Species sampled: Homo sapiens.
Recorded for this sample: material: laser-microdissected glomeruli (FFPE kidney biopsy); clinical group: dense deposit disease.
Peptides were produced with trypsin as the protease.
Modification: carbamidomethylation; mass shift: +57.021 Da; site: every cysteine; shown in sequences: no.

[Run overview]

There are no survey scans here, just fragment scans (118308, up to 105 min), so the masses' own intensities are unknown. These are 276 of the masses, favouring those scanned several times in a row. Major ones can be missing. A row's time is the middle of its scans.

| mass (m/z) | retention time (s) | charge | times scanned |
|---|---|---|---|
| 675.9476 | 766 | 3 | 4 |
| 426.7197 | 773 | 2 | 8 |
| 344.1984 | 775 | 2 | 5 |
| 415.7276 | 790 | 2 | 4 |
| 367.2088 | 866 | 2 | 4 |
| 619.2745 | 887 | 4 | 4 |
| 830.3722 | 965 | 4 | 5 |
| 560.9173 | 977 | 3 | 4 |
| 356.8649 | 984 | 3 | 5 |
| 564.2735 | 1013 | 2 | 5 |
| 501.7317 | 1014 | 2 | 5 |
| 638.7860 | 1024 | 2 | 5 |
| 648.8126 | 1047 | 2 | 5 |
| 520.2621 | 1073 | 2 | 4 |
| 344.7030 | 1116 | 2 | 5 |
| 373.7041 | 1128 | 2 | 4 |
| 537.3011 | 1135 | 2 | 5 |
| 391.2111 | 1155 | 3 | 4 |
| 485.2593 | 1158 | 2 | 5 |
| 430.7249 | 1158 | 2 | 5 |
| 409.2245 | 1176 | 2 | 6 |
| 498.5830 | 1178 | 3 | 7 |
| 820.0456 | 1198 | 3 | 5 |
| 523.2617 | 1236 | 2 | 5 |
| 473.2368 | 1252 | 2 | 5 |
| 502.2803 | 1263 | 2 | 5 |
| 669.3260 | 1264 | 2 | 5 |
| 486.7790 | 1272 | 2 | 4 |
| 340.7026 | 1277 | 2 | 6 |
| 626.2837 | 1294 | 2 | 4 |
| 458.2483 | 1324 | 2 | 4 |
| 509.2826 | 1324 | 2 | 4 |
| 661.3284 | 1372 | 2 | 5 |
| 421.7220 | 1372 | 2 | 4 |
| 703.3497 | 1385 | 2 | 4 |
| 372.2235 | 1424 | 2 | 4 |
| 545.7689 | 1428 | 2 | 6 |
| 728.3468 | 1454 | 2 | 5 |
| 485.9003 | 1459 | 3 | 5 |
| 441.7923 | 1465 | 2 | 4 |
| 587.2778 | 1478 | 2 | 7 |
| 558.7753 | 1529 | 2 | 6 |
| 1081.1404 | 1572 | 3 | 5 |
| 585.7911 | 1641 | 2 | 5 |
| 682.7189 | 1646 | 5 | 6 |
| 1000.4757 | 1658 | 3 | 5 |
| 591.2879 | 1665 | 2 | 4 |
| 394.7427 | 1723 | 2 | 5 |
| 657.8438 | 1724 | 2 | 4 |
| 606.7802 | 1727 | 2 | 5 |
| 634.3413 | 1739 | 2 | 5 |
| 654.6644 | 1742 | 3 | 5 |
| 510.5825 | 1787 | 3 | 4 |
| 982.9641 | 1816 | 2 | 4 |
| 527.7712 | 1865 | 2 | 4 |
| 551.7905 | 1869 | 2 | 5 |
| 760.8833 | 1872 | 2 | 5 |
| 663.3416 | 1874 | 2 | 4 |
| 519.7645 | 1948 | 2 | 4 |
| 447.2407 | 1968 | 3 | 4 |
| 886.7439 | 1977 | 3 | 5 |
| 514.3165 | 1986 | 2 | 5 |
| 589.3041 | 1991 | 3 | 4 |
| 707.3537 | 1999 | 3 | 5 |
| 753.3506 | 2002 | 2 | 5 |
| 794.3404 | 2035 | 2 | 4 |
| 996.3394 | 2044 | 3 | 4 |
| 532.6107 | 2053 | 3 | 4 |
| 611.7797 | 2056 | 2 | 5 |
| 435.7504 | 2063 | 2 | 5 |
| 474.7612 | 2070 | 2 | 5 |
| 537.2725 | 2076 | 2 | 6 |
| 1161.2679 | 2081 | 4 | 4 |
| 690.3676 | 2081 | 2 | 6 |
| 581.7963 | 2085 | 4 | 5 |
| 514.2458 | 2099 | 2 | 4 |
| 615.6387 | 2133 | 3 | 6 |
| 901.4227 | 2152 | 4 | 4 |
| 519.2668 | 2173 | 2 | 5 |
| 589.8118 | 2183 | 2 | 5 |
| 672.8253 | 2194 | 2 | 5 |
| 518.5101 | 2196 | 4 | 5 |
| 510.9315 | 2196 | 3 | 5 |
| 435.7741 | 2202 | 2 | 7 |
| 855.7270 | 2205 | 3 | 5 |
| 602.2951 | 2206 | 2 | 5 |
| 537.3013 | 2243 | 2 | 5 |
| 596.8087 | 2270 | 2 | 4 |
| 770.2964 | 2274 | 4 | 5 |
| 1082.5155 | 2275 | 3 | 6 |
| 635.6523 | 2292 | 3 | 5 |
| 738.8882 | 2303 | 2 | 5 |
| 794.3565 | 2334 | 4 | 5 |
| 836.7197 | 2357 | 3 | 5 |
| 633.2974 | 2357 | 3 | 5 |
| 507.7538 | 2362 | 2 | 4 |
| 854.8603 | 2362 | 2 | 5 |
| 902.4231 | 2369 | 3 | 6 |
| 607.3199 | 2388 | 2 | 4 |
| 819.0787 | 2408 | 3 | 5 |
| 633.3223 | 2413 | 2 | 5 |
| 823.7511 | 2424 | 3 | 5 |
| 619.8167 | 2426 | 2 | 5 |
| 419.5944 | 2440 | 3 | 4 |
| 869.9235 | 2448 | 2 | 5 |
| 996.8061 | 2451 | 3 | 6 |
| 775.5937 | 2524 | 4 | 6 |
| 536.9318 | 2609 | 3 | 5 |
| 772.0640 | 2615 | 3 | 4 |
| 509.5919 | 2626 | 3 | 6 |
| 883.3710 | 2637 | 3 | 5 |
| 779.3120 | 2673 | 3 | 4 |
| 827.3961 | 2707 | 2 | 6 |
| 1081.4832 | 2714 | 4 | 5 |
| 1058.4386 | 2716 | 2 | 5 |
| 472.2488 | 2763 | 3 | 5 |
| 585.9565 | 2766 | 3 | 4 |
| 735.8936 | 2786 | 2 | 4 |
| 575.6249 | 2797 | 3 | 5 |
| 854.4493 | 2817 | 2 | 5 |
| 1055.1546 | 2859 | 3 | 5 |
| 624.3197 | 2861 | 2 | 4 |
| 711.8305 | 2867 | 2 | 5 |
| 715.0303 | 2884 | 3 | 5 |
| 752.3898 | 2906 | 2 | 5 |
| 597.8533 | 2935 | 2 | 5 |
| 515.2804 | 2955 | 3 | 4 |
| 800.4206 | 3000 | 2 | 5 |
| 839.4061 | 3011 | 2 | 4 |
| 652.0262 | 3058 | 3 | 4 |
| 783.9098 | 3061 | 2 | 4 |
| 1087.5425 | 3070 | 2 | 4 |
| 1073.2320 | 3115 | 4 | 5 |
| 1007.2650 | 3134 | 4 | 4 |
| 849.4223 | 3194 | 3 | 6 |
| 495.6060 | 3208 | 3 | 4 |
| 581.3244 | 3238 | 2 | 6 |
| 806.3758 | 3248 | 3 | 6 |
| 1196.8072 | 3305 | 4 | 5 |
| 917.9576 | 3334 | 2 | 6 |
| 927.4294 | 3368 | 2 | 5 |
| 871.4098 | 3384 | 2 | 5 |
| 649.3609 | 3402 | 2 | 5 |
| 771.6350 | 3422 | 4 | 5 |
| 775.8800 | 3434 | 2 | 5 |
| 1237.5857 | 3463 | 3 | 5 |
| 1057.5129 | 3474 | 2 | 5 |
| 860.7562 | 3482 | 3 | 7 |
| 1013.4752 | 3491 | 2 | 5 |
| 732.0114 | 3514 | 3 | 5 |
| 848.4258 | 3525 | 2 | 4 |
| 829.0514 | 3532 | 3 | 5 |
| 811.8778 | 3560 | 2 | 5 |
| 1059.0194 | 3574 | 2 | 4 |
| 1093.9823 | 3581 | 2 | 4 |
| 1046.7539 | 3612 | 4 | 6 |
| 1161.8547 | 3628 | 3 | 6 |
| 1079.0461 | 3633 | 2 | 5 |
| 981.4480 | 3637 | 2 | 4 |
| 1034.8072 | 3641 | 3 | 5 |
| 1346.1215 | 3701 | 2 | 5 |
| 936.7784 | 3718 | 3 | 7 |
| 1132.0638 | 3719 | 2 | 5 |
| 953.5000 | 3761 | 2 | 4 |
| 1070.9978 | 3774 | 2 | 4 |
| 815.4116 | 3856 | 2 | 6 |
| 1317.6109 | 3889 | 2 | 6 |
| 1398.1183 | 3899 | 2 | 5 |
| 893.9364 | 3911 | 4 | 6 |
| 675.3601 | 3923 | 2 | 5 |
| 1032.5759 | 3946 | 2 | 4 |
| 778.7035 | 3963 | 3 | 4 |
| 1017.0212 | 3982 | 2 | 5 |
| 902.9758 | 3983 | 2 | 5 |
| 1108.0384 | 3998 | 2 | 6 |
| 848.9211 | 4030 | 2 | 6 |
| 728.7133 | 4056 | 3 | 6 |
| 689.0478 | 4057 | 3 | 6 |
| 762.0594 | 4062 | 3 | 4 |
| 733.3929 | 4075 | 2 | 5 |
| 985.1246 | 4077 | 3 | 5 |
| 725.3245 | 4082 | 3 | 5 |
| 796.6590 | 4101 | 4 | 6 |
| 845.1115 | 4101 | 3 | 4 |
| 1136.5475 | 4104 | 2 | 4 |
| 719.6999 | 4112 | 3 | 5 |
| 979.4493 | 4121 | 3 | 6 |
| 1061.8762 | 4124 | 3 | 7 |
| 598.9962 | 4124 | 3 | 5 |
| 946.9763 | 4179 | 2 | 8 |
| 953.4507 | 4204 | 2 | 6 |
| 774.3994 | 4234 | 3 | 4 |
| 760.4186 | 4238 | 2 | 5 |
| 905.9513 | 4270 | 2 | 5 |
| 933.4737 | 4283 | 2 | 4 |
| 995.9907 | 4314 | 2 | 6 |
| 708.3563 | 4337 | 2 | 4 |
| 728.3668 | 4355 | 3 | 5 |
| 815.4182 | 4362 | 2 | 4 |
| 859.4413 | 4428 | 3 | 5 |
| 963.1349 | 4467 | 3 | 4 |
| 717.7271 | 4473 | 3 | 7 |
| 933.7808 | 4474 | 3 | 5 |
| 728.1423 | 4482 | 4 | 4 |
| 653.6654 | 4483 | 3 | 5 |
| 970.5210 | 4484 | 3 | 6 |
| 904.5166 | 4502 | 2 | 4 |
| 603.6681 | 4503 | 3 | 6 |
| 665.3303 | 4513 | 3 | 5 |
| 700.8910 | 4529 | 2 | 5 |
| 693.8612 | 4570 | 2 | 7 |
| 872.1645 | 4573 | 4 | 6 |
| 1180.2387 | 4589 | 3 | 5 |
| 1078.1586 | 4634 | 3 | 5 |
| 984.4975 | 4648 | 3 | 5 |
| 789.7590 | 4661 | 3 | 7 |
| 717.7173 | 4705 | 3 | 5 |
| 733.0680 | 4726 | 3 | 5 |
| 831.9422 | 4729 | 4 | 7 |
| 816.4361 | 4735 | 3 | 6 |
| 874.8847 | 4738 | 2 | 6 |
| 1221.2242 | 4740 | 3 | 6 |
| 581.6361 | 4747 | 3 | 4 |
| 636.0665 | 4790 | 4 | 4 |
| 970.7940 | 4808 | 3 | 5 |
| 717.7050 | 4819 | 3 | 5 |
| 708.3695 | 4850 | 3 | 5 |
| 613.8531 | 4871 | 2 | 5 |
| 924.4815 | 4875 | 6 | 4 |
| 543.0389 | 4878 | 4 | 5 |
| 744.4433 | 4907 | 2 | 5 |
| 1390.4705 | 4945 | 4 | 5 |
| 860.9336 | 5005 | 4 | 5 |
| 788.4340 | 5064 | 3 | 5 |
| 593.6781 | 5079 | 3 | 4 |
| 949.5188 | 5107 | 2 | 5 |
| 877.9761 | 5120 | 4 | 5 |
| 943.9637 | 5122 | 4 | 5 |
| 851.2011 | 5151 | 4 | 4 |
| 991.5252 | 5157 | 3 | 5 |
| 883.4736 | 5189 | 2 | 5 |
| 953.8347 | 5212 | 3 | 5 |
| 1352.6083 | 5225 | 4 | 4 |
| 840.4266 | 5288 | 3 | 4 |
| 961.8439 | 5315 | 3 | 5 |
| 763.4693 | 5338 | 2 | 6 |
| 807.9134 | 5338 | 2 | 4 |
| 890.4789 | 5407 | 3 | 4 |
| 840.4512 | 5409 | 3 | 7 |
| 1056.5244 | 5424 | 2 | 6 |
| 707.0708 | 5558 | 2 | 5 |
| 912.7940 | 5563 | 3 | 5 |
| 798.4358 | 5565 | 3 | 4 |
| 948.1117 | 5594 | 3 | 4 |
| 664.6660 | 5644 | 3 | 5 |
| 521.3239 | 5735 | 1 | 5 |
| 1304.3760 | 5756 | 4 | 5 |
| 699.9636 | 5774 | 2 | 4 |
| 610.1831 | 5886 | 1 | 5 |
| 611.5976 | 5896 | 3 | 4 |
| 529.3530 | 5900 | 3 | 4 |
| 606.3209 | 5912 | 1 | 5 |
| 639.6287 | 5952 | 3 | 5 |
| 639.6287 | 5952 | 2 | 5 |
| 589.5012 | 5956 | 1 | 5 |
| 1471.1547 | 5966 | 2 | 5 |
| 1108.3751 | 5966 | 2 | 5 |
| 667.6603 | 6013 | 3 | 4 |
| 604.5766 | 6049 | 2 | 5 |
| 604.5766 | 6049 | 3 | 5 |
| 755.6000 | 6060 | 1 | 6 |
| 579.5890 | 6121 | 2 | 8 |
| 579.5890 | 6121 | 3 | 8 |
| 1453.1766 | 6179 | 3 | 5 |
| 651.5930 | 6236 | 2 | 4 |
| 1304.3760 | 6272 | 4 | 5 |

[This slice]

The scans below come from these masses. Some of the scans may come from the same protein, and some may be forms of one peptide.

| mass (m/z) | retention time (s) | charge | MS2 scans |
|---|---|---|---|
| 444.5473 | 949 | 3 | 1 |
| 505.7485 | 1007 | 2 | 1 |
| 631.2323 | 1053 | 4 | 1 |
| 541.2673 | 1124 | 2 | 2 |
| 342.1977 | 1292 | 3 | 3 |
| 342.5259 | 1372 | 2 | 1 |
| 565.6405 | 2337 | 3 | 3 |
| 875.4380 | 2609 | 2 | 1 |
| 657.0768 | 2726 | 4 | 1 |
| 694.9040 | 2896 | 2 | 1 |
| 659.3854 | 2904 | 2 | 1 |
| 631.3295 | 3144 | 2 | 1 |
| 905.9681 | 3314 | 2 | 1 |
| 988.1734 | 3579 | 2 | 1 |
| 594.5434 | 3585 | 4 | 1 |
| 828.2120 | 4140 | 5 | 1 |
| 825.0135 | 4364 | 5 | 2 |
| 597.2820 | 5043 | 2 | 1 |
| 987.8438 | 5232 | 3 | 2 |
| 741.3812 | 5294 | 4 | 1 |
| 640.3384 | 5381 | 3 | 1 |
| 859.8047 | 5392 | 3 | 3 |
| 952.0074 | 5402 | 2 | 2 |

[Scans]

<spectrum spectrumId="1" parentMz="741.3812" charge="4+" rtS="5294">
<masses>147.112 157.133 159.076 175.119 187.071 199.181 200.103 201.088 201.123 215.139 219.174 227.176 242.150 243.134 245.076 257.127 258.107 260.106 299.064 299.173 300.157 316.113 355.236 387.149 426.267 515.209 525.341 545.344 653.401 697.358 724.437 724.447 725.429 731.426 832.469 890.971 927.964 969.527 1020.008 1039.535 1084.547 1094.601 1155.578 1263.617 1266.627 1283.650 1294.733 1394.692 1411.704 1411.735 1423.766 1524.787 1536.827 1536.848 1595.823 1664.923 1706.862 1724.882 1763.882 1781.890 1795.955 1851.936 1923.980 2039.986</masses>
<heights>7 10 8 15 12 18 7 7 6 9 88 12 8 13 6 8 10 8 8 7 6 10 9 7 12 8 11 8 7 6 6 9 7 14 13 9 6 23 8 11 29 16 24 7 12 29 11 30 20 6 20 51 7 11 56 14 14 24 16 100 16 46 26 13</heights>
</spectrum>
First choice: ILQAVQAAEDAAGQ[Deamidated]ALQQADHTWATVVR (65%); alternatively ILQAVQAAEDAAGQALQQADHTWATVVR as its M+1 isotope (10%); alternatively something unlisted (25%)
Ions assigned, assuming the first:
| m/z | ion |
|---|---|
| 159.08 | internal-DA-CO |
| 175.12 | y1 |
| 187.07 | internal-DA |
| 199.18 | a2 |
| 200.10 | internal-QA |
| 201.09 | internal-AE |
| 201.12 | internal-TV |
| 227.18 | b2 |
| 242.15 | internal-LQ |
| 245.08 | internal-ED |
| 257.13 | internal-QQ |
| 258.11 | internal-DAA |
| 299.17 | internal-QAV |
| 316.11 | internal-AED |
| 355.24 | b3 |
| 387.15 | internal-AAED |
| 426.27 | b4 |
| 525.34 | b5 |
| 545.34 | y5 |
| 653.40 | b6 |
| 697.36 | y12-H2O^2 |
| 724.44 | b7 |
| 731.43 | y6 |
| 832.47 | y7 |
| 969.53 | y8 |
| 1020.01 | y19^2 |
| 1039.54 | b10 |
| 1084.55 | y9 |
| 1155.58 | y10 |
| 1266.63 | y11-NH3 |
| 1283.65 | y11 |
| 1394.69 | b27^2 |
| 1411.70 | y12 |
| 1524.79 | y13 |
| 1595.82 | y14 |
| 1706.86 | y15-H2O |
| 1724.88 | y15 |
| 1763.88 | y16-H2O |
| 1781.89 | y16 |
| 1923.98 | y18 |

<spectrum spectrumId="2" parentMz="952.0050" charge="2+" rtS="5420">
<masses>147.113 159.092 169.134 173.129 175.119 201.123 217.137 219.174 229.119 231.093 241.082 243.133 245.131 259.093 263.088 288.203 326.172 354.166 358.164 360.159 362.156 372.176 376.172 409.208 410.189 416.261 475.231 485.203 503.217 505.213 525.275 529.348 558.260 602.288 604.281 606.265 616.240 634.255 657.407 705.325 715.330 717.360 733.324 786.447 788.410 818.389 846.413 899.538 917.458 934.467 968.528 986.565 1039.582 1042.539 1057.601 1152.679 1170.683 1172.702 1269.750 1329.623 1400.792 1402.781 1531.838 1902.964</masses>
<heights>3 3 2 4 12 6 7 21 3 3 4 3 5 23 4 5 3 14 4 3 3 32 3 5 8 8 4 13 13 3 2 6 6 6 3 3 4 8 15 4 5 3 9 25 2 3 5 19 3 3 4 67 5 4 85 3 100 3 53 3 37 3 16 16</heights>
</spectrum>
First choice: EELMMVLASLEQLQIR (99%)
Ions assigned:
| m/z | ion |
|---|---|
| 173.13 | internal-SL-CO |
| 175.12 | y1 |
| 201.12 | internal-SL |
| 217.14 | internal-LM-CO |
| 241.08 | b2-H2O |
| 243.13 | internal-EL |
| 245.13 | internal-LM |
| 259.09 | b2 |
| 263.09 | internal-MM |
| 288.20 | y2 |
| 354.17 | b3-H2O |
| 362.16 | internal-MMV |
| 372.18 | b3 |
| 376.17 | internal-LMM |
| 416.26 | y3 |
| 485.20 | b4-H2O |
| 503.22 | b4 |
| 505.21 | internal-ELMM |
| 529.35 | y4 |
| 606.27 | a5 |
| 616.24 | b5-H2O |
| 634.26 | b5 |
| 657.41 | y5 |
| 733.32 | b6 |
| 786.45 | y6 |
| 846.41 | b7 |
| 899.54 | y7 |
| 986.57 | y8 |
| 1039.58 | y9-H2O |
| 1057.60 | y9 |
| 1152.68 | y10-H2O |
| 1170.68 | y10 |
| 1269.75 | y11 |
| 1400.79 | y12 |
| 1531.84 | y13 |

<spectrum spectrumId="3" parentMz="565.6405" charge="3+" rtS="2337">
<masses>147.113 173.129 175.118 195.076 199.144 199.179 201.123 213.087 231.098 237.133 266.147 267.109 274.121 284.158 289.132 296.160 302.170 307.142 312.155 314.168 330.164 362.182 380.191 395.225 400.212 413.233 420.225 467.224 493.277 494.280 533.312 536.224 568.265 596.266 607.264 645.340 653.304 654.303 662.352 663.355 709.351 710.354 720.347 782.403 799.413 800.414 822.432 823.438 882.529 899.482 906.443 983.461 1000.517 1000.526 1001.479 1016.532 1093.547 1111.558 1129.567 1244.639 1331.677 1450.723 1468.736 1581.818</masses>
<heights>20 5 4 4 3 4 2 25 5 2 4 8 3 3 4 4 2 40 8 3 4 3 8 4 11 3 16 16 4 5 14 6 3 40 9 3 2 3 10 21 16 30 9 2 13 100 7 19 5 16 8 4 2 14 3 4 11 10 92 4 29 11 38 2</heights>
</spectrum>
First choice: LLHSLDQAK[Methyl]EELER (30%); alternatively something unlisted (70%)
Ions assigned:
| m/z | ion |
|---|---|
| 175.12 | y1 |
| 199.18 | a2 |
| 782.40 | y13-H2O^2 |
| 800.41 | y6-NH3 |
| 1016.53 | y8 |
| 1244.64 | y10 |
| 1331.68 | y11 |
| 1450.72 | y12-H2O |
| 1468.74 | y12 |
| 1581.82 | y13 |

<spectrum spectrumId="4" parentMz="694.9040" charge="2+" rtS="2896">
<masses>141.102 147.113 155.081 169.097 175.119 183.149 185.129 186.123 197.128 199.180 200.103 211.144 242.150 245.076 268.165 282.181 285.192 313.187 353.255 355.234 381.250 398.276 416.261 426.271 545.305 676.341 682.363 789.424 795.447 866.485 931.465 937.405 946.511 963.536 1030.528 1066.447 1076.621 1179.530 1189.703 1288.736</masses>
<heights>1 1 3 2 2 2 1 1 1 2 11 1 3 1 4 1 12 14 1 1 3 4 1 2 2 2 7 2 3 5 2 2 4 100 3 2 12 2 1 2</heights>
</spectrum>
First choice: AGALLPAIHEQLR (99%)
Ions assigned:
| m/z | ion |
|---|---|
| 141.10 | internal-PA-CO |
| 169.10 | internal-PA |
| 175.12 | y1 |
| 183.15 | internal-LP-CO |
| 185.13 | internal-AL |
| 200.10 | b3 |
| 211.14 | internal-LP |
| 242.15 | internal-QL |
| 282.18 | internal-LPA |
| 285.19 | a4 |
| 313.19 | b4 |
| 355.23 | internal-GALL |
| 398.28 | a5 |
| 416.26 | y3 |
| 426.27 | b5 |
| 545.31 | y4 |
| 676.34 | internal-PAIHEQ |
| 682.36 | y5 |
| 795.45 | y6 |
| 866.49 | y7 |
| 946.51 | y8-NH3 |
| 963.54 | y8 |
| 1076.62 | y9 |
| 1189.70 | y10 |

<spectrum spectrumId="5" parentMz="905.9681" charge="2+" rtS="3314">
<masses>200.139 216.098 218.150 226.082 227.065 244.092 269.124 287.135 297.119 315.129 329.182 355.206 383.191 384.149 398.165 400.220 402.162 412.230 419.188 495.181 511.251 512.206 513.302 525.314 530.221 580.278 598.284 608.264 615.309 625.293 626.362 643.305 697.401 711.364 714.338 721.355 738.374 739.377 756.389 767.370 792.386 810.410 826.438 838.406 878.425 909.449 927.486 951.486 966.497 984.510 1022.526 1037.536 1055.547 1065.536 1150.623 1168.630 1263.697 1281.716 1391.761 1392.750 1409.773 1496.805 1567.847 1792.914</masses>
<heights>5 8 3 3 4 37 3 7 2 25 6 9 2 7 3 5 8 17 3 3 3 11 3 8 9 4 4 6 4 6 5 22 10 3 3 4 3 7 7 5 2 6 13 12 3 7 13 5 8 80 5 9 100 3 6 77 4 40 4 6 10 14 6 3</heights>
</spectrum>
First choice: DQASQLLAGTEATLGHAK (99%)
Ions assigned:
| m/z | ion |
|---|---|
| 200.14 | y2-H2O |
| 216.10 | a2 |
| 218.15 | y2 |
| 226.08 | b2-H2O |
| 227.07 | b2-NH3 |
| 244.09 | b2 |
| 287.14 | a3 |
| 297.12 | b3-H2O |
| 315.13 | b3 |
| 329.18 | internal-SQL |
| 355.21 | y3 |
| 384.15 | b4-H2O |
| 400.22 | internal-ASQL |
| 402.16 | b4 |
| 412.23 | y4 |
| 512.21 | b5-H2O |
| 525.31 | y5 |
| 530.22 | b5 |
| 615.31 | a6 |
| 625.29 | b6-H2O |
| 626.36 | y6 |
| 643.31 | b6 |
| 697.40 | y7 |
| 738.37 | b7-H2O |
| 756.39 | b7 |
| 826.44 | y8 |
| 927.49 | y9 |
| 966.50 | y10-H2O |
| 984.51 | y10 |
| 1037.54 | y11-H2O |
| 1055.55 | y11 |
| 1150.62 | y12-H2O |
| 1168.63 | y12 |
| 1263.70 | y13-H2O |
| 1281.72 | y13 |
| 1391.76 | y14-H2O |
| 1392.75 | y14-NH3 |
| 1409.77 | y14 |
| 1496.81 | y15 |
| 1567.85 | y16 |

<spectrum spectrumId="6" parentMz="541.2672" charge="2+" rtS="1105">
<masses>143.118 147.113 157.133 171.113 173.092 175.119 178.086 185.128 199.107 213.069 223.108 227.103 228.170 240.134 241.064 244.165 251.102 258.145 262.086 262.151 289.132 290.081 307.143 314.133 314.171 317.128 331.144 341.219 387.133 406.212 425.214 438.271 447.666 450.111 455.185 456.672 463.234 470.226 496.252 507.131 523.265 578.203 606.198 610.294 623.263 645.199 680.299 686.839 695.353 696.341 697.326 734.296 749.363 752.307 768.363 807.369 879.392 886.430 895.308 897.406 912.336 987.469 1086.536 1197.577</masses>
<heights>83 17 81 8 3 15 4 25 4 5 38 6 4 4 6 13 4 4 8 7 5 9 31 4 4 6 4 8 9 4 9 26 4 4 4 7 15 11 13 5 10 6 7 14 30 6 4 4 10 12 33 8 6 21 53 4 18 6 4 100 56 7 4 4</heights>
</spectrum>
First choice: AIEASNAYSR (99%)
Ions assigned:
| m/z | ion |
|---|---|
| 157.13 | a2 |
| 175.12 | y1 |
| 185.13 | b2 |
| 262.15 | y2 |
| 314.17 | b3 |
| 425.21 | y3 |
| 496.25 | y4 |
| 610.29 | y5 |
| 680.30 | y6-NH3 |
| 697.33 | y6 |
| 768.36 | y7 |
| 879.39 | y8-H2O |
| 897.41 | y8 |
Apparently also in the isolation window: GICECGVCK [z=2] - y1 147.11, b2 171.11, y2 307.14, b3 331.14, y3 406.21, y4 463.23, y5 623.26, y6 752.31, y7 912.34

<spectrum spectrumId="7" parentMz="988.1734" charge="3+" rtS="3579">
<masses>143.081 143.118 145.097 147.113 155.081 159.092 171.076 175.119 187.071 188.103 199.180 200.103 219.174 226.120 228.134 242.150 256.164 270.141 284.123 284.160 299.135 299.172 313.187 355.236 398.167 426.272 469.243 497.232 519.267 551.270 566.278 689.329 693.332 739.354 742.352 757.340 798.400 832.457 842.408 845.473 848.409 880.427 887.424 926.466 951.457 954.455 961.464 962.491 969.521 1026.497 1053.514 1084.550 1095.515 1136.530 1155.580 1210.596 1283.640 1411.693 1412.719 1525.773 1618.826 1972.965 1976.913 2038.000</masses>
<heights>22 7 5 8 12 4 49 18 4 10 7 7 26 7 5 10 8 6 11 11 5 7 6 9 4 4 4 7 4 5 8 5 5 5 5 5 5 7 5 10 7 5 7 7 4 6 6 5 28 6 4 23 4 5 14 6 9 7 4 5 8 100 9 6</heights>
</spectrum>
First choice: ILQAVQAAEDAAGQALQ[Deamidated]QADHTWATVVR (30%); alternatively ILQAVQ[Deamidated]AAEDAAGQALQQADHTWATVVR (25%); alternatively ILQAVQAAEDAAGQ[Deamidated]ALQQADHTWATVVR (20%); alternatively ILQAVQAAEDAAGQALQQADHTWATVVR as its M+1 isotope (5%); alternatively something unlisted (20%)
Ions assigned, assuming the first:
| m/z | ion |
|---|---|
| 159.09 | W immonium |
| 175.12 | y1 |
| 199.18 | a2 |
| 200.10 | internal-AAG |
| 299.17 | internal-QAV |
| 313.19 | internal-LQA |
| 355.24 | b3 |
| 426.27 | b4 |
| 832.46 | y7 |
| 962.49 | y18^2 |
| 969.52 | y8 |
| 1084.55 | y9 |
| 1155.58 | y10 |
| 1210.60 | y23-H2O^2 |
| 1283.64 | y11 |
| 1412.72 | y12 |
| 1525.77 | y13 |

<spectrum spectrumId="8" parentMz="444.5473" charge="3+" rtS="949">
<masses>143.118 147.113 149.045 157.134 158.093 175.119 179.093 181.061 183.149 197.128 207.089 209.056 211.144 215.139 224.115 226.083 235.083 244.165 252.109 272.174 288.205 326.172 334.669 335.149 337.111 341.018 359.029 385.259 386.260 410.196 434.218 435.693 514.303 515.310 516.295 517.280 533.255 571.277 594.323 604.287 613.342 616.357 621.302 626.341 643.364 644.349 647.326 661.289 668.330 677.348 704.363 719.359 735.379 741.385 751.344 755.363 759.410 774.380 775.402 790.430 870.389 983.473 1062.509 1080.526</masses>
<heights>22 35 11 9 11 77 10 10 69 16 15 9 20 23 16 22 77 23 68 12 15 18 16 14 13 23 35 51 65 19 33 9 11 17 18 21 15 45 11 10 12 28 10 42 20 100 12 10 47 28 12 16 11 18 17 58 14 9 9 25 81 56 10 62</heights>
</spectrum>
First choice: NHPLDSPHVCR (99%)
Ions assigned:
| m/z | ion |
|---|---|
| 158.09 | y1-NH3 |
| 175.12 | y1 |
| 224.12 | a2 |
| 235.08 | b2-NH3 |
| 252.11 | b2 |
| 326.17 | internal-PLD |
| 334.67 | y5^2 |
| 335.15 | y2 |
| 434.22 | y3 |
| 571.28 | y4 |
| 668.33 | y5 |
| 755.36 | y6 |
| 870.39 | y7 |
| 983.47 | y8 |
| 1062.51 | y9-H2O |
| 1080.53 | y9 |

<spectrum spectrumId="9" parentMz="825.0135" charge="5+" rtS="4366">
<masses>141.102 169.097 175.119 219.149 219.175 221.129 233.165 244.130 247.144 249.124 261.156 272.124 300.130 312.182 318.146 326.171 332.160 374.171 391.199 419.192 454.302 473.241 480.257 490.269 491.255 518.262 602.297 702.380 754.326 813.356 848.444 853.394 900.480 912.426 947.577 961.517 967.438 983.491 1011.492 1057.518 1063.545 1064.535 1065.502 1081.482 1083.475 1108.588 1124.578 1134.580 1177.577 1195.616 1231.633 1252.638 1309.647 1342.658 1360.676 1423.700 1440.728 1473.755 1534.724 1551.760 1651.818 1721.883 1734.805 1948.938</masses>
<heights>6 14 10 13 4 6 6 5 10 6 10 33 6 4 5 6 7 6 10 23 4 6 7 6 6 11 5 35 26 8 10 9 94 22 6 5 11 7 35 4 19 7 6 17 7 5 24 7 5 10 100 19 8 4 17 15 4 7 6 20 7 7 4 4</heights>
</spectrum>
First choice: GDVFVPMESRPDVVLQGNQMSITFLEPAYPTPGHVHR (90%)
Ions assigned:
| m/z | ion |
|---|---|
| 141.10 | internal-PA-CO |
| 169.10 | internal-PA |
| 175.12 | y1 |
| 219.15 | internal-VF-CO |
| 221.13 | internal-TF-CO |
| 244.13 | a3 |
| 247.14 | internal-VF |
| 249.12 | internal-TF |
| 272.12 | b3 |
| 300.13 | internal-QGN |
| 332.16 | internal-PAY |
| 391.20 | a4 |
| 419.19 | b4 |
| 490.27 | a5 |
| 518.26 | b5 |
| 702.38 | y6 |
| 900.48 | y8 |
| 1063.55 | y9 |
| 1134.58 | y10 |
| 1231.63 | y11 |
| 1342.66 | y12-H2O |
| 1360.68 | y12 |
| 1473.76 | y13 |
| 1721.88 | y15 |

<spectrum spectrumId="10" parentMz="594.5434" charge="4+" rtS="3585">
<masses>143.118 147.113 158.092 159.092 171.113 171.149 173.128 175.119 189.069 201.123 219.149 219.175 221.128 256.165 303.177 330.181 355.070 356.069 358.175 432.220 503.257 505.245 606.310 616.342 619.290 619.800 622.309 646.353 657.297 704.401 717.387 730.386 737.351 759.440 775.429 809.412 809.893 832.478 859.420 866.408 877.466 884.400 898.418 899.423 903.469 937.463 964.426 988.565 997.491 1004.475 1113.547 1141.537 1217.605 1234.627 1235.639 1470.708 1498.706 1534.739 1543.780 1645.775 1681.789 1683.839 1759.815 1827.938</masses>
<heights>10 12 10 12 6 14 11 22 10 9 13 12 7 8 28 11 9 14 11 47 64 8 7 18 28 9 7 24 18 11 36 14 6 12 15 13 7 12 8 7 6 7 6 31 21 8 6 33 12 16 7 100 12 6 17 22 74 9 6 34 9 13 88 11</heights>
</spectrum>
First choice: REEAGGGFSLHPPYFNLAEGAR (99%)
Ions assigned:
| m/z | ion |
|---|---|
| 158.09 | y1-NH3 |
| 173.13 | internal-SL-CO |
| 175.12 | y1 |
| 201.12 | internal-SL |
| 303.18 | y3 |
| 358.18 | internal-PPY |
| 432.22 | y4 |
| 503.26 | y5 |
| 505.25 | internal-PPYF |
| 616.34 | y6 |
| 619.29 | internal-PPYFN |
| 619.80 | b12^2 |
| 657.30 | b7 |
| 730.39 | y7 |
| 1004.48 | b10 |
| 1113.55 | a11 |
| 1141.54 | b11 |
| 1217.61 | y11-NH3 |
| 1234.63 | y11 |
| 1470.71 | a14 |
| 1498.71 | b14 |
| 1645.78 | b15 |
| 1759.82 | b16 |

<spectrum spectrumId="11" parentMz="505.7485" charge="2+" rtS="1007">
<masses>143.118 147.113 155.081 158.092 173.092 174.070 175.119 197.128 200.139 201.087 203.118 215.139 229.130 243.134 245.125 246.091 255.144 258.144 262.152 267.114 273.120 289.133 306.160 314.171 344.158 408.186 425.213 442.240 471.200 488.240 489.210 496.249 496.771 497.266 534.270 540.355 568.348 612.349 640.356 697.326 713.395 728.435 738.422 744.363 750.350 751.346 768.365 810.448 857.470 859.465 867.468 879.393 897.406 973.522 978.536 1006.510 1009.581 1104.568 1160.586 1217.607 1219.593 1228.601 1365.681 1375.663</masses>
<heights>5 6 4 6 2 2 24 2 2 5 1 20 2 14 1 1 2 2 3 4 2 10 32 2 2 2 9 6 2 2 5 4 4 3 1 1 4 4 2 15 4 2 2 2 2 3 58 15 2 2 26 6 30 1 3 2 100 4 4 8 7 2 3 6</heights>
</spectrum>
Compared with scan 6, the neutral mass is about 71.04 Da lighter. Recurring here: scan 6's y1, y2, y3, y4, y6, y7 and y8. Shifted by that mass: scan 6's b3 to 243.13 (b2 here).
First choice: IEASNAYSR (99%)
Ions assigned:
| m/z | ion |
|---|---|
| 158.09 | y1-NH3 |
| 175.12 | y1 |
| 215.14 | a2 |
| 243.13 | b2 |
| 245.13 | y2-NH3 |
| 262.15 | y2 |
| 273.12 | internal-ASN |
| 314.17 | b3 |
| 344.16 | internal-ASNA |
| 408.19 | y3-NH3 |
| 425.21 | y3 |
| 496.25 | y4 |
| 697.33 | y6 |
| 750.35 | y7-H2O |
| 768.37 | y7 |
| 879.39 | y8-H2O |
| 897.41 | y8 |

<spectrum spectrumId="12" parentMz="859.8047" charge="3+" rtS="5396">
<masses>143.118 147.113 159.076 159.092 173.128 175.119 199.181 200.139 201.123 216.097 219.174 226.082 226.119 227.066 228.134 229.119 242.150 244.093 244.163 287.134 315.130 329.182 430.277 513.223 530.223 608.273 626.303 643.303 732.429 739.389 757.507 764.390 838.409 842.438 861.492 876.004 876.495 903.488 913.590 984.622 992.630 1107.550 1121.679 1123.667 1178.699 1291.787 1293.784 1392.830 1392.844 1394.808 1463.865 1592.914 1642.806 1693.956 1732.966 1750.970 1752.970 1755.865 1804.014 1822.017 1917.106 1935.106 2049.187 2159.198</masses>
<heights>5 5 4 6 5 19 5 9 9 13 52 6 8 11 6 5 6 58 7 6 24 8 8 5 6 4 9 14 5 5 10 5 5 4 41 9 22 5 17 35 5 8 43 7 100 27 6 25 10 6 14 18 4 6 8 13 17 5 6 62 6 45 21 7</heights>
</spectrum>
Against scan 5, the neutral mass is about 766.47 Da heavier. Shared peaks include that scan's b2, b3, b5 and b6. Moved by the same mass: scan 5's y2 to 984.62 (y9 here), y3 to 1121.68 (y10 here), y4 to 1178.70 (y11 here), y5 to 1291.79 (y12 here), y6 to 1392.83 (y13 here).
First choice: DQASQLLAGTEATLGHAK[Formyl]TLLAAIR (85%); alternatively something unlisted (15%)
Ions assigned:
| m/z | ion |
|---|---|
| 159.08 | internal-AS |
| 175.12 | y1 |
| 200.14 | internal-AK[Formyl]-CO |
| 216.10 | a2 |
| 226.08 | b2-H2O |
| 227.07 | b2-NH3 |
| 228.13 | internal-AK[Formyl] |
| 242.15 | internal-QL |
| 244.09 | b2 |
| 287.13 | a3 |
| 315.13 | b3 |
| 329.18 | internal-SQL |
| 430.28 | y4 |
| 530.22 | b5 |
| 643.30 | b6 |
| 732.43 | y14^2 |
| 876.00 | y17^2 |
| 913.59 | y8 |
| 984.62 | y9 |
| 1121.68 | y10 |
| 1178.70 | y11 |
| 1291.79 | y12 |
| 1392.83 | y13 |
| 1463.87 | y14 |
| 1592.91 | y15 |
| 1693.96 | y16 |
| 1732.97 | y17-H2O |
| 1750.97 | y17 |
| 1804.01 | y18-H2O |
| 1822.02 | y18 |
| 1917.11 | y19-H2O |
| 1935.11 | y19 |
| 2159.20 | y21-NH3 |

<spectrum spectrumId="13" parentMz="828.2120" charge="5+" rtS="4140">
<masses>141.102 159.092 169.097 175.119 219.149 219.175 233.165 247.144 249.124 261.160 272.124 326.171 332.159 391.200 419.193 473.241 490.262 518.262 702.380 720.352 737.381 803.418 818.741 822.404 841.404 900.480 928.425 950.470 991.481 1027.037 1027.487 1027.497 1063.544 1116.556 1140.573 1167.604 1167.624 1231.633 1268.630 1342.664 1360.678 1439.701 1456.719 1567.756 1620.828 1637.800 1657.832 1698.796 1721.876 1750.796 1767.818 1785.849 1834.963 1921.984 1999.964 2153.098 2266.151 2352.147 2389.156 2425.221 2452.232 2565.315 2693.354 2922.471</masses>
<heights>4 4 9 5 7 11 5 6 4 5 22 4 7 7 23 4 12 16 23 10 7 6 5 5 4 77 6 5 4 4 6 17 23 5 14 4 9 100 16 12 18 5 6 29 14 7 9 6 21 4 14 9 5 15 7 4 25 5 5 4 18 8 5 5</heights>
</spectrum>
Compared with scan 9, this peptide measures about 15.99 Da heavier. Recurring here: that scan's b5, y1, y6, y8, y9, y11, y12 and y15.
First choice: GDVFVPM[Oxidation]ESRPDVVLQGNQMSITFLEPAYPTPGHVHR (95%)
Ions assigned:
| m/z | ion |
|---|---|
| 141.10 | internal-PA-CO |
| 169.10 | internal-PA |
| 175.12 | y1 |
| 219.15 | internal-VF-CO |
| 233.17 | internal-FL-CO |
| 247.14 | internal-VF |
| 249.12 | internal-TF |
| 261.16 | internal-FL |
| 272.12 | b3 |
| 332.16 | internal-PAY |
| 391.20 | a4 |
| 419.19 | b4 |
| 490.26 | a5 |
| 518.26 | b5 |
| 702.38 | y6 |
| 737.38 | y13^2 |
| 900.48 | y8 |
| 1063.54 | y9 |
| 1231.63 | y11 |
| 1342.66 | y12-H2O |
| 1360.68 | y12 |
| 1620.83 | y14 |
| 1657.83 | b15 |
| 1721.88 | y15 |
| 1834.96 | y16 |
| 1921.98 | y17 |
| 2352.15 | y21 |

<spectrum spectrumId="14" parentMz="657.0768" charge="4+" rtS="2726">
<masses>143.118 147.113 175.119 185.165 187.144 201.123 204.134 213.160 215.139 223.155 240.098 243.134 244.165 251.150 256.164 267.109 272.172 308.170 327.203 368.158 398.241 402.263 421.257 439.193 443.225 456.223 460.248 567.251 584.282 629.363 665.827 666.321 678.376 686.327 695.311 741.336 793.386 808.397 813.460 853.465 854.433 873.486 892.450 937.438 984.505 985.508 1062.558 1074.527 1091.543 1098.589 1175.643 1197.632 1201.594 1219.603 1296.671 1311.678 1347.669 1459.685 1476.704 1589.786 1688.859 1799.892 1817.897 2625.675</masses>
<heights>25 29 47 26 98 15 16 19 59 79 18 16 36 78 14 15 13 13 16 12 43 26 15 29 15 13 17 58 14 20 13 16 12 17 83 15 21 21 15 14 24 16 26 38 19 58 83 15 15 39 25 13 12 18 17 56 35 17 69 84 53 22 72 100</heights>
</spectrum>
First choice: HETAQQLEVLEQQSTSLGQ[Deamidated]DARR (85%); alternatively something unlisted (15%)
Ions assigned:
| m/z | ion |
|---|---|
| 175.12 | y1 |
| 267.11 | b2 |
| 368.16 | b3 |
| 439.19 | b4 |
| 567.25 | b5 |
| 665.83 | y12-NH3^2 |
| 686.33 | y6-NH3 |
| 695.31 | b6 |
| 808.40 | b7 |
| 937.44 | b8 |
| 1074.53 | y10-NH3 |
| 1091.54 | y10 |
| 1201.59 | y11-H2O |
| 1219.60 | y11 |
| 1347.67 | y12 |
| 1459.69 | y13-NH3 |
| 1476.70 | y13 |
| 1589.79 | y14 |
| 1688.86 | y15 |
| 1799.89 | y16-H2O |
| 1817.90 | y16 |

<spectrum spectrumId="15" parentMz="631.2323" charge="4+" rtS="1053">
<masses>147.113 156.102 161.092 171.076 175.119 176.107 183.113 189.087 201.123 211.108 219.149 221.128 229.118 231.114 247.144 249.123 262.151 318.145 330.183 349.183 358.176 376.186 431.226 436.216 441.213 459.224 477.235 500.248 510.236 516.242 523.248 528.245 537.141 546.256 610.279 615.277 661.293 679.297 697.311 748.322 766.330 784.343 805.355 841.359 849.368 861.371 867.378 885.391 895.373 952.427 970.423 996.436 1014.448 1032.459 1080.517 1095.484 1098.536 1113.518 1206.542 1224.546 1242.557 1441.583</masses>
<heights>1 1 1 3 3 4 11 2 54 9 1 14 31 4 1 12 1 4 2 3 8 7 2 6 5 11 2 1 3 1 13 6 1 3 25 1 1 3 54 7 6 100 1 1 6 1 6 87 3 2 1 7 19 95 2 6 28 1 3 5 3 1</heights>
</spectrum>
First choice: CDCTPCGTEACDPHSGHCLCK (90%)
Ions assigned:
| m/z | ion |
|---|---|
| 147.11 | y1 |
| 537.14 | b4 |
| 861.37 | y7 |
| 1095.48 | y9 |
| 1441.58 | y12 |
Apparently also in the isolation window: EVFTSSSSSSSR [z=2] - y1 175.12, b2 229.12, y2 262.15, y3 349.18, b3 376.19, y4 436.22, b4 477.24, y5 523.25, y6 610.28, y7 697.31, y8 784.34, y9 885.39, y10 1032.46

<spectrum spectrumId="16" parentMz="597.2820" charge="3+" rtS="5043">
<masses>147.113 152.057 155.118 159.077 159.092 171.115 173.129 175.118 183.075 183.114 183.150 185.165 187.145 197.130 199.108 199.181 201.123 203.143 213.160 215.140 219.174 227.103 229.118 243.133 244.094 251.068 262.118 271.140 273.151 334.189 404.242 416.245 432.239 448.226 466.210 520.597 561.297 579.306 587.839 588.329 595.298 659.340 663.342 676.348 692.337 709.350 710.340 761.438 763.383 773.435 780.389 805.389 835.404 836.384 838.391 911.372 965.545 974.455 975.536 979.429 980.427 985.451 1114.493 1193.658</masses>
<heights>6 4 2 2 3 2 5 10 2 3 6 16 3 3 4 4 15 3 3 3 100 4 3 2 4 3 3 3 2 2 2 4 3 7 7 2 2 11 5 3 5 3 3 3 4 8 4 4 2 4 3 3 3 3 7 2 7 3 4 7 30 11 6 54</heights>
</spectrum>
First choice: FGFNPLEFENFSWR (90%)
Ions assigned:
| m/z | ion |
|---|---|
| 159.09 | W immonium |
| 175.12 | y1 |
| 448.23 | y3 |
| 466.21 | b4 |
| 595.30 | y4 |
| 676.35 | b6 |
| 709.35 | y5 |
| 805.39 | b7 |
| 838.39 | y6 |
| 985.45 | y7 |
| 1114.49 | y8 |

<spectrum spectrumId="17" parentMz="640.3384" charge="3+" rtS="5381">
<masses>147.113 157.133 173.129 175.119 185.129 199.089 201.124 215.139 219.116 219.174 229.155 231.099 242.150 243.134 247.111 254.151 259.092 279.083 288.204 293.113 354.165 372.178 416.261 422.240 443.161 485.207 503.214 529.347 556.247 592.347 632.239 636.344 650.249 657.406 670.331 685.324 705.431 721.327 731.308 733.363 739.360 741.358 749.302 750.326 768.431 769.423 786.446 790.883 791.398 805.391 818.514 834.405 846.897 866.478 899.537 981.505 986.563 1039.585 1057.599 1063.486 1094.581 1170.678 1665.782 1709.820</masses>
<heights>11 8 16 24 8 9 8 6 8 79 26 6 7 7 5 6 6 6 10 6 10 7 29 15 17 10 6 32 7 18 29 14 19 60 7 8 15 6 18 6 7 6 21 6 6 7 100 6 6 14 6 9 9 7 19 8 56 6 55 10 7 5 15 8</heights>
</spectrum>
Against scan 2, this peptide measures about 16.00 Da heavier. The peaks in common include scan 2's y3, y4, y5, y6, y7, y8, y9 and y10. Moved by the same mass: scan 2's b5 to 650.25.
First choice: EELMM[Oxidation]VLASLEQLQIR (98%)
Ions assigned:
| m/z | ion |
|---|---|
| 157.13 | internal-LA-CO |
| 173.13 | internal-SL-CO |
| 175.12 | y1 |
| 185.13 | internal-LA |
| 201.12 | internal-SL |
| 215.14 | internal-EL-CO |
| 219.12 | internal-M[Oxidation]V-CO |
| 231.10 | a2 |
| 242.15 | internal-QL |
| 243.13 | internal-EL |
| 247.11 | internal-M[Oxidation]V |
| 259.09 | b2 |
| 279.08 | internal-MM[Oxidation] |
| 288.20 | y2 |
| 354.17 | b3-H2O |
| 372.18 | b3 |
| 416.26 | y3 |
| 485.21 | b4-H2O |
| 503.21 | b4 |
| 529.35 | y4 |
| 632.24 | b5-H2O |
| 650.25 | b5 |
| 657.41 | y5 |
| 685.32 | b6-CH4SO |
| 731.31 | b6-H2O |
| 768.43 | y6-H2O |
| 769.42 | y6-NH3 |
| 786.45 | y6 |
| 899.54 | y7 |
| 986.56 | y8 |
| 1039.59 | y9-H2O |
| 1057.60 | y9 |
| 1170.68 | y10 |

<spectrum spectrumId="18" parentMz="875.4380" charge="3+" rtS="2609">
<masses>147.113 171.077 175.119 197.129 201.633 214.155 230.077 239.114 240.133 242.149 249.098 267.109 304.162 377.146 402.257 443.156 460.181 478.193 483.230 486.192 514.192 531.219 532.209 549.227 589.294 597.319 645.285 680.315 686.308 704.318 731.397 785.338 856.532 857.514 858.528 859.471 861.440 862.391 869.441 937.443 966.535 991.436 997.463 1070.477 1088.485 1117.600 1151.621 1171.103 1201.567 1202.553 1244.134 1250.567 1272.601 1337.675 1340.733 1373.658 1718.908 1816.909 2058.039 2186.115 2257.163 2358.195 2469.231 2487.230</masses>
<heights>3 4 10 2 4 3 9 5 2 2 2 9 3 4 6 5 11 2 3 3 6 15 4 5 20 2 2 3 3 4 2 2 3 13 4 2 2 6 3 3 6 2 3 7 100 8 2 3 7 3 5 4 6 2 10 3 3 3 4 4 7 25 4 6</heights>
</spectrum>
Compared with scan 14, the neutral mass is about 0.99 Da lighter. The peaks in common include scan 14's b2, b8 and y1. Shifted by that mass: scan 14's y16 to 1816.91.
First choice: HETAQQLEVLEQQSTSLGQDARR (90%)
Ions assigned:
| m/z | ion |
|---|---|
| 175.12 | y1 |
| 201.63 | y3^2 |
| 239.11 | a2 |
| 249.10 | b2-H2O |
| 267.11 | b2 |
| 402.26 | y3 |
| 869.44 | parent-H2O^3 |
| 937.44 | b8 |
| 1171.10 | y21-NH3^2 |
| 1244.13 | y22^2 |
| 1816.91 | y16 |
| 2058.04 | y18 |
| 2186.12 | y19 |
| 2257.16 | y20 |
| 2358.20 | y21 |
| 2469.23 | y22-H2O |
| 2487.23 | y22 |

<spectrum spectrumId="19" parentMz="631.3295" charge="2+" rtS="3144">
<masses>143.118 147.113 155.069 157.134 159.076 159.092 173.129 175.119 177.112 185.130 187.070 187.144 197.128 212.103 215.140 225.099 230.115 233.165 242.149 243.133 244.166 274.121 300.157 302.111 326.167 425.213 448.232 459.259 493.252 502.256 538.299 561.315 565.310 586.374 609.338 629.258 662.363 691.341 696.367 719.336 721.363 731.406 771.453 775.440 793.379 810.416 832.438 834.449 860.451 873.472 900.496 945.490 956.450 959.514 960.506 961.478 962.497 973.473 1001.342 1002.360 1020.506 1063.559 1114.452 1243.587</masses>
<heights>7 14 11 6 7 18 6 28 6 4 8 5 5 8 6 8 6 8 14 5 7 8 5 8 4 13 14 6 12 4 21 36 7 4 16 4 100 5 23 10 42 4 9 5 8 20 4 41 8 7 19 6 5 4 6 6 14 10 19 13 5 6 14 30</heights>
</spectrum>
First choice: GQ[Deamidated]LQLVEGNFR (99%)
Ions assigned:
| m/z | ion |
|---|---|
| 159.08 | a2 |
| 175.12 | y1 |
| 187.07 | b2 |
| 300.16 | b3 |
| 493.25 | y4 |
| 538.30 | y9^2 |
| 721.36 | y6 |
| 834.45 | y7 |
| 945.49 | y8-NH3 |
| 962.50 | y8 |

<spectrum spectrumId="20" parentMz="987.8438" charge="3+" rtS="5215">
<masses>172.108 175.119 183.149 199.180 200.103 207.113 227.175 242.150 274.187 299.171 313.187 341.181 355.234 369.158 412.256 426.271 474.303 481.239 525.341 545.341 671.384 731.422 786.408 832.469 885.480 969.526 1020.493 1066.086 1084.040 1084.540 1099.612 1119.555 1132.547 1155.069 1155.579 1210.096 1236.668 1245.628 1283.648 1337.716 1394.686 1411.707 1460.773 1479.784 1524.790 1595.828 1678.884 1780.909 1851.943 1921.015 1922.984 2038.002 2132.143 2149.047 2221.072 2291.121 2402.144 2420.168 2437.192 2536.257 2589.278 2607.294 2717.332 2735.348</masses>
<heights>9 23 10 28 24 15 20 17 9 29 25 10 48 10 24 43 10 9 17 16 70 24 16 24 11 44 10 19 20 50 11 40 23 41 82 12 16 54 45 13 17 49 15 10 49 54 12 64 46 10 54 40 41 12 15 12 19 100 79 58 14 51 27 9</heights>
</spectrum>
First choice: ILQAVQAAEDAAGQALQQADHTWATVVR (99%)
Ions assigned:
| m/z | ion |
|---|---|
| 172.11 | internal-QA-CO |
| 175.12 | y1 |
| 199.18 | a2 |
| 200.10 | internal-QA |
| 227.18 | b2 |
| 242.15 | internal-LQ |
| 274.19 | y2 |
| 299.17 | internal-QAV |
| 313.19 | internal-LQA |
| 355.23 | b3 |
| 412.26 | internal-LQAV |
| 426.27 | b4 |
| 474.30 | y4 |
| 525.34 | b5 |
| 545.34 | y5 |
| 731.42 | y6 |
| 832.47 | y7 |
| 969.53 | y8 |
| 1119.56 | y21^2 |
| 1155.07 | y22^2 |
| 1155.58 | y22^2 M+1 |
| 1210.10 | y23-H2O^2 |
| 1283.65 | y11 |
| 1394.69 | y12-NH3 |
| 1411.71 | y12 |
| 1524.79 | y13 |
| 1595.83 | y14 |
| 1678.88 | b17 |
| 1780.91 | y16 |
| 1851.94 | y17 |
| 1922.98 | y18 |
| 2038.00 | y19 |
| 2149.05 | y20-H2O |
| 2221.07 | y21-NH3 |
| 2291.12 | y22-H2O |
| 2420.17 | y23-NH3 |
| 2437.19 | y23 |
| 2536.26 | y24 |
| 2589.28 | b25 |
| 2607.29 | y25 |
| 2717.33 | y26-H2O |
| 2735.35 | y26 |
Apparently also in the isolation window: SFFQAATEHLLPMGTALPLLEAQAATHTLVDPITGQR [z=4] - y6 671.38, y7 786.41, y8 885.48, y10 1099.61, b10 1132.55, y11 1236.67, b11 1245.63, y12 1337.72, y14 1479.78, y18 1921.02

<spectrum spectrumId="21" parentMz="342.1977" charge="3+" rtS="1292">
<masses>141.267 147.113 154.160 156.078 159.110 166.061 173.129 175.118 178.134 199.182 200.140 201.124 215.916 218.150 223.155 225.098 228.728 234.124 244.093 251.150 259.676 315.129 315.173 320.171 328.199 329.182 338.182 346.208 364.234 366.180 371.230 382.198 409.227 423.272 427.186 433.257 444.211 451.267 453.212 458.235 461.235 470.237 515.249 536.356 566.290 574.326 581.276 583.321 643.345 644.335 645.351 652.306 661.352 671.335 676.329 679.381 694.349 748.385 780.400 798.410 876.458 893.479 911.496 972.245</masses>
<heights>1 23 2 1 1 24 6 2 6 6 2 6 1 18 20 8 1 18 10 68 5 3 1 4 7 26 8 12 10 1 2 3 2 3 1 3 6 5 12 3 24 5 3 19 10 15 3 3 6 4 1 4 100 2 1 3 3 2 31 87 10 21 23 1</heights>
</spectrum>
First choice: LLHSLDQAK (99%)
Ions assigned:
| m/z | ion |
|---|---|
| 147.11 | y1 |
| 199.18 | a2 |
| 200.14 | y2-H2O |
| 201.12 | y2-NH3 |
| 218.15 | y2 |
| 223.16 | internal-LH-CO |
| 225.10 | internal-HS |
| 244.09 | internal-DQ |
| 251.15 | internal-LH |
| 315.13 | internal-DQA |
| 320.17 | internal-LHS-H2O |
| 328.20 | y3-H2O |
| 329.18 | y3-NH3 |
| 338.18 | internal-LHS |
| 346.21 | y3 |
| 364.23 | b3 |
| 423.27 | a4 |
| 433.26 | b4-H2O |
| 444.21 | y4-NH3 |
| 451.27 | b4 |
| 453.21 | internal-HSLD |
| 461.24 | y4 |
| 643.35 | y6-H2O |
| 661.35 | y6 |
| 679.38 | b6 |
| 780.40 | y7-H2O |
| 798.41 | y7 |
| 893.48 | y8-H2O |
| 911.50 | y8 |

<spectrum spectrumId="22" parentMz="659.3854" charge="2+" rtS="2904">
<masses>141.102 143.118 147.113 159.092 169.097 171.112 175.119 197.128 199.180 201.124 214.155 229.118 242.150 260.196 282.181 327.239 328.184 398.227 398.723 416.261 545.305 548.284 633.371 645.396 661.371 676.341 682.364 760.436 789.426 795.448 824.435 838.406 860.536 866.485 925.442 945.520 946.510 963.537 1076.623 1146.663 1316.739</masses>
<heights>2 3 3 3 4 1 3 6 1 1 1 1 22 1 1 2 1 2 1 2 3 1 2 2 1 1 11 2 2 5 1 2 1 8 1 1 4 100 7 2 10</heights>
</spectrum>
Against scan 4, the neutral mass is about 71.04 Da lighter. Recurring here: that scan's y1, y3, y4, y5, y6, y7, y8 and y9. Moved by the same mass: scan 4's b4 to 242.15 (b3 here).
First choice: GALLPAIHEQLR (99%)
Ions assigned:
| m/z | ion |
|---|---|
| 141.10 | internal-PA-CO |
| 169.10 | internal-PA |
| 175.12 | y1 |
| 214.16 | a3 |
| 242.15 | b3 |
| 282.18 | internal-LPA |
| 398.23 | y6^2 |
| 416.26 | y3 |
| 545.31 | y4 |
| 548.28 | internal-PAIHE |
| 676.34 | internal-PAIHEQ |
| 682.36 | y5 |
| 795.45 | y6 |
| 866.49 | y7 |
| 945.52 | y8-H2O |
| 946.51 | y8-NH3 |
| 963.54 | y8 |
| 1076.62 | y9 |

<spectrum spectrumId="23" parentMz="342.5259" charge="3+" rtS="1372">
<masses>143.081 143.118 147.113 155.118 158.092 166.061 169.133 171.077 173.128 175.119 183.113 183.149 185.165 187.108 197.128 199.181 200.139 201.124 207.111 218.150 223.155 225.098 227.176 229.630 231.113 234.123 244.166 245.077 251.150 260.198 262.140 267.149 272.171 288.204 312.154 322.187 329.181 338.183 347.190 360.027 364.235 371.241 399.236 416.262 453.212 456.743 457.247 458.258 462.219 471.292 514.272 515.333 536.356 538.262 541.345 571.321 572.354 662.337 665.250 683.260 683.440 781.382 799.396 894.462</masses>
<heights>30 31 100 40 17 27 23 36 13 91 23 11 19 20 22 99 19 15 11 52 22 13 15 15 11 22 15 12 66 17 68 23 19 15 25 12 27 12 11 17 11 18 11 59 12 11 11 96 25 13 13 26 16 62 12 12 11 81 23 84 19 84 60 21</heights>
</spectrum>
Compared with scan 21, this peptide measures about 0.98 Da heavier. The peaks in common include scan 21's b3, y1 and y2. Moved by the same mass: that scan's y3 to 347.19, y4 to 462.22, y6 to 662.34, y7 to 799.40.
First choice: LLHSLDQ[Deamidated]AK (99%)
Ions assigned:
| m/z | ion |
|---|---|
| 147.11 | y1 |
| 199.18 | a2 |
| 200.14 | y2-H2O |
| 201.12 | y2-NH3 |
| 218.15 | y2 |
| 227.18 | b2 |
| 329.18 | y3-H2O |
| 338.18 | internal-LHS |
| 347.19 | y3 |
| 364.24 | b3 |
| 453.21 | internal-HSLD |
| 456.74 | y8^2 |
| 457.25 | y8^2 M+1 |
| 462.22 | y4 |
| 662.34 | y6 |
| 781.38 | y7-H2O |
| 799.40 | y7 |
| 894.46 | y8-H2O |

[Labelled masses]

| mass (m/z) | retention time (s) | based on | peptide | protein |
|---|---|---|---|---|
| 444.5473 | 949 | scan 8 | NHPLDSPHVCR | LAMA5 |
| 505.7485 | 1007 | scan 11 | IEASNAYSR | LAMA5 |
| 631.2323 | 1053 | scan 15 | CDCTPCGTEACDPHSGHCLCK | LAMA5 |
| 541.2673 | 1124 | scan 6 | AIEASNAYSR | LAMA5 |
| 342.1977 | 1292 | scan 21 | LLHSLDQAK | LAMA5 |
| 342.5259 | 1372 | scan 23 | LLHSLDQ[Deamidated]AK | LAMA5 |
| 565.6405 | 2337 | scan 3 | LLHSLDQAK[Methyl]EELER (only a guess) | LAMA5, if the peptide is right |
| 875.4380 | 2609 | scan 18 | HETAQQLEVLEQQSTSLGQDARR | LAMA5 |
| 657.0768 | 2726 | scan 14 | HETAQQLEVLEQQSTSLGQ[Deamidated]DARR | LAMA5 |
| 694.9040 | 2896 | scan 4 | AGALLPAIHEQLR | LAMA5 |
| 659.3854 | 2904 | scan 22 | GALLPAIHEQLR | LAMA5 |
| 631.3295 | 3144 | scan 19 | GQ[Deamidated]LQLVEGNFR | LAMA5 |
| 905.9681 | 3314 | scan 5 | DQASQLLAGTEATLGHAK | LAMA5 |
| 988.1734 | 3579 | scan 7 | ILQAVQAAEDAAGQALQ[Deamidated]QADHTWATVVR (only a guess) | LAMA5, if the peptide is right |
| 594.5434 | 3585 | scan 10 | REEAGGGFSLHPPYFNLAEGAR | LAMA5 |
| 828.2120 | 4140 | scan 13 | GDVFVPM[Oxidation]ESRPDVVLQGNQMSITFLEPAYPTPGHVHR | LAMA5 |
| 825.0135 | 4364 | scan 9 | GDVFVPMESRPDVVLQGNQMSITFLEPAYPTPGHVHR | LAMA5 |
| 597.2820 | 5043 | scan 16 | FGFNPLEFENFSWR | LAMA5 |
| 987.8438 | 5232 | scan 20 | ILQAVQAAEDAAGQALQQADHTWATVVR | LAMA5 |
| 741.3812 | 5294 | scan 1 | ILQAVQAAEDAAGQ[Deamidated]ALQQADHTWATVVR (uncertain) | LAMA5, if the peptide is right |
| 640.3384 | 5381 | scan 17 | EELMM[Oxidation]VLASLEQLQIR | LAMA5 |
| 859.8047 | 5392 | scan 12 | DQASQLLAGTEATLGHAK[Formyl]TLLAAIR | LAMA5 |
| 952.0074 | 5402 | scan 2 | EELMMVLASLEQLQIR | LAMA5 |

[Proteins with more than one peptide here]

- Scans 2, 4, 5, 6, 8, 9, 10, 11, 12, 13, 14, 15, 16, 17, 18, 19, 20, 21, 22 and 23: 16 peptides of Laminin subunit alpha-5 (LAMA5, O15230). These scans cover residues 36-57, 417-427, 891-904, 1723-1770, 1781-1796, 2023-2043, 2181-2193, 2227-2249, 2259-2283, 2443-2451 and 2518-2555 of its 3695 residues. Scans 1, 3 and 7 may belong here too.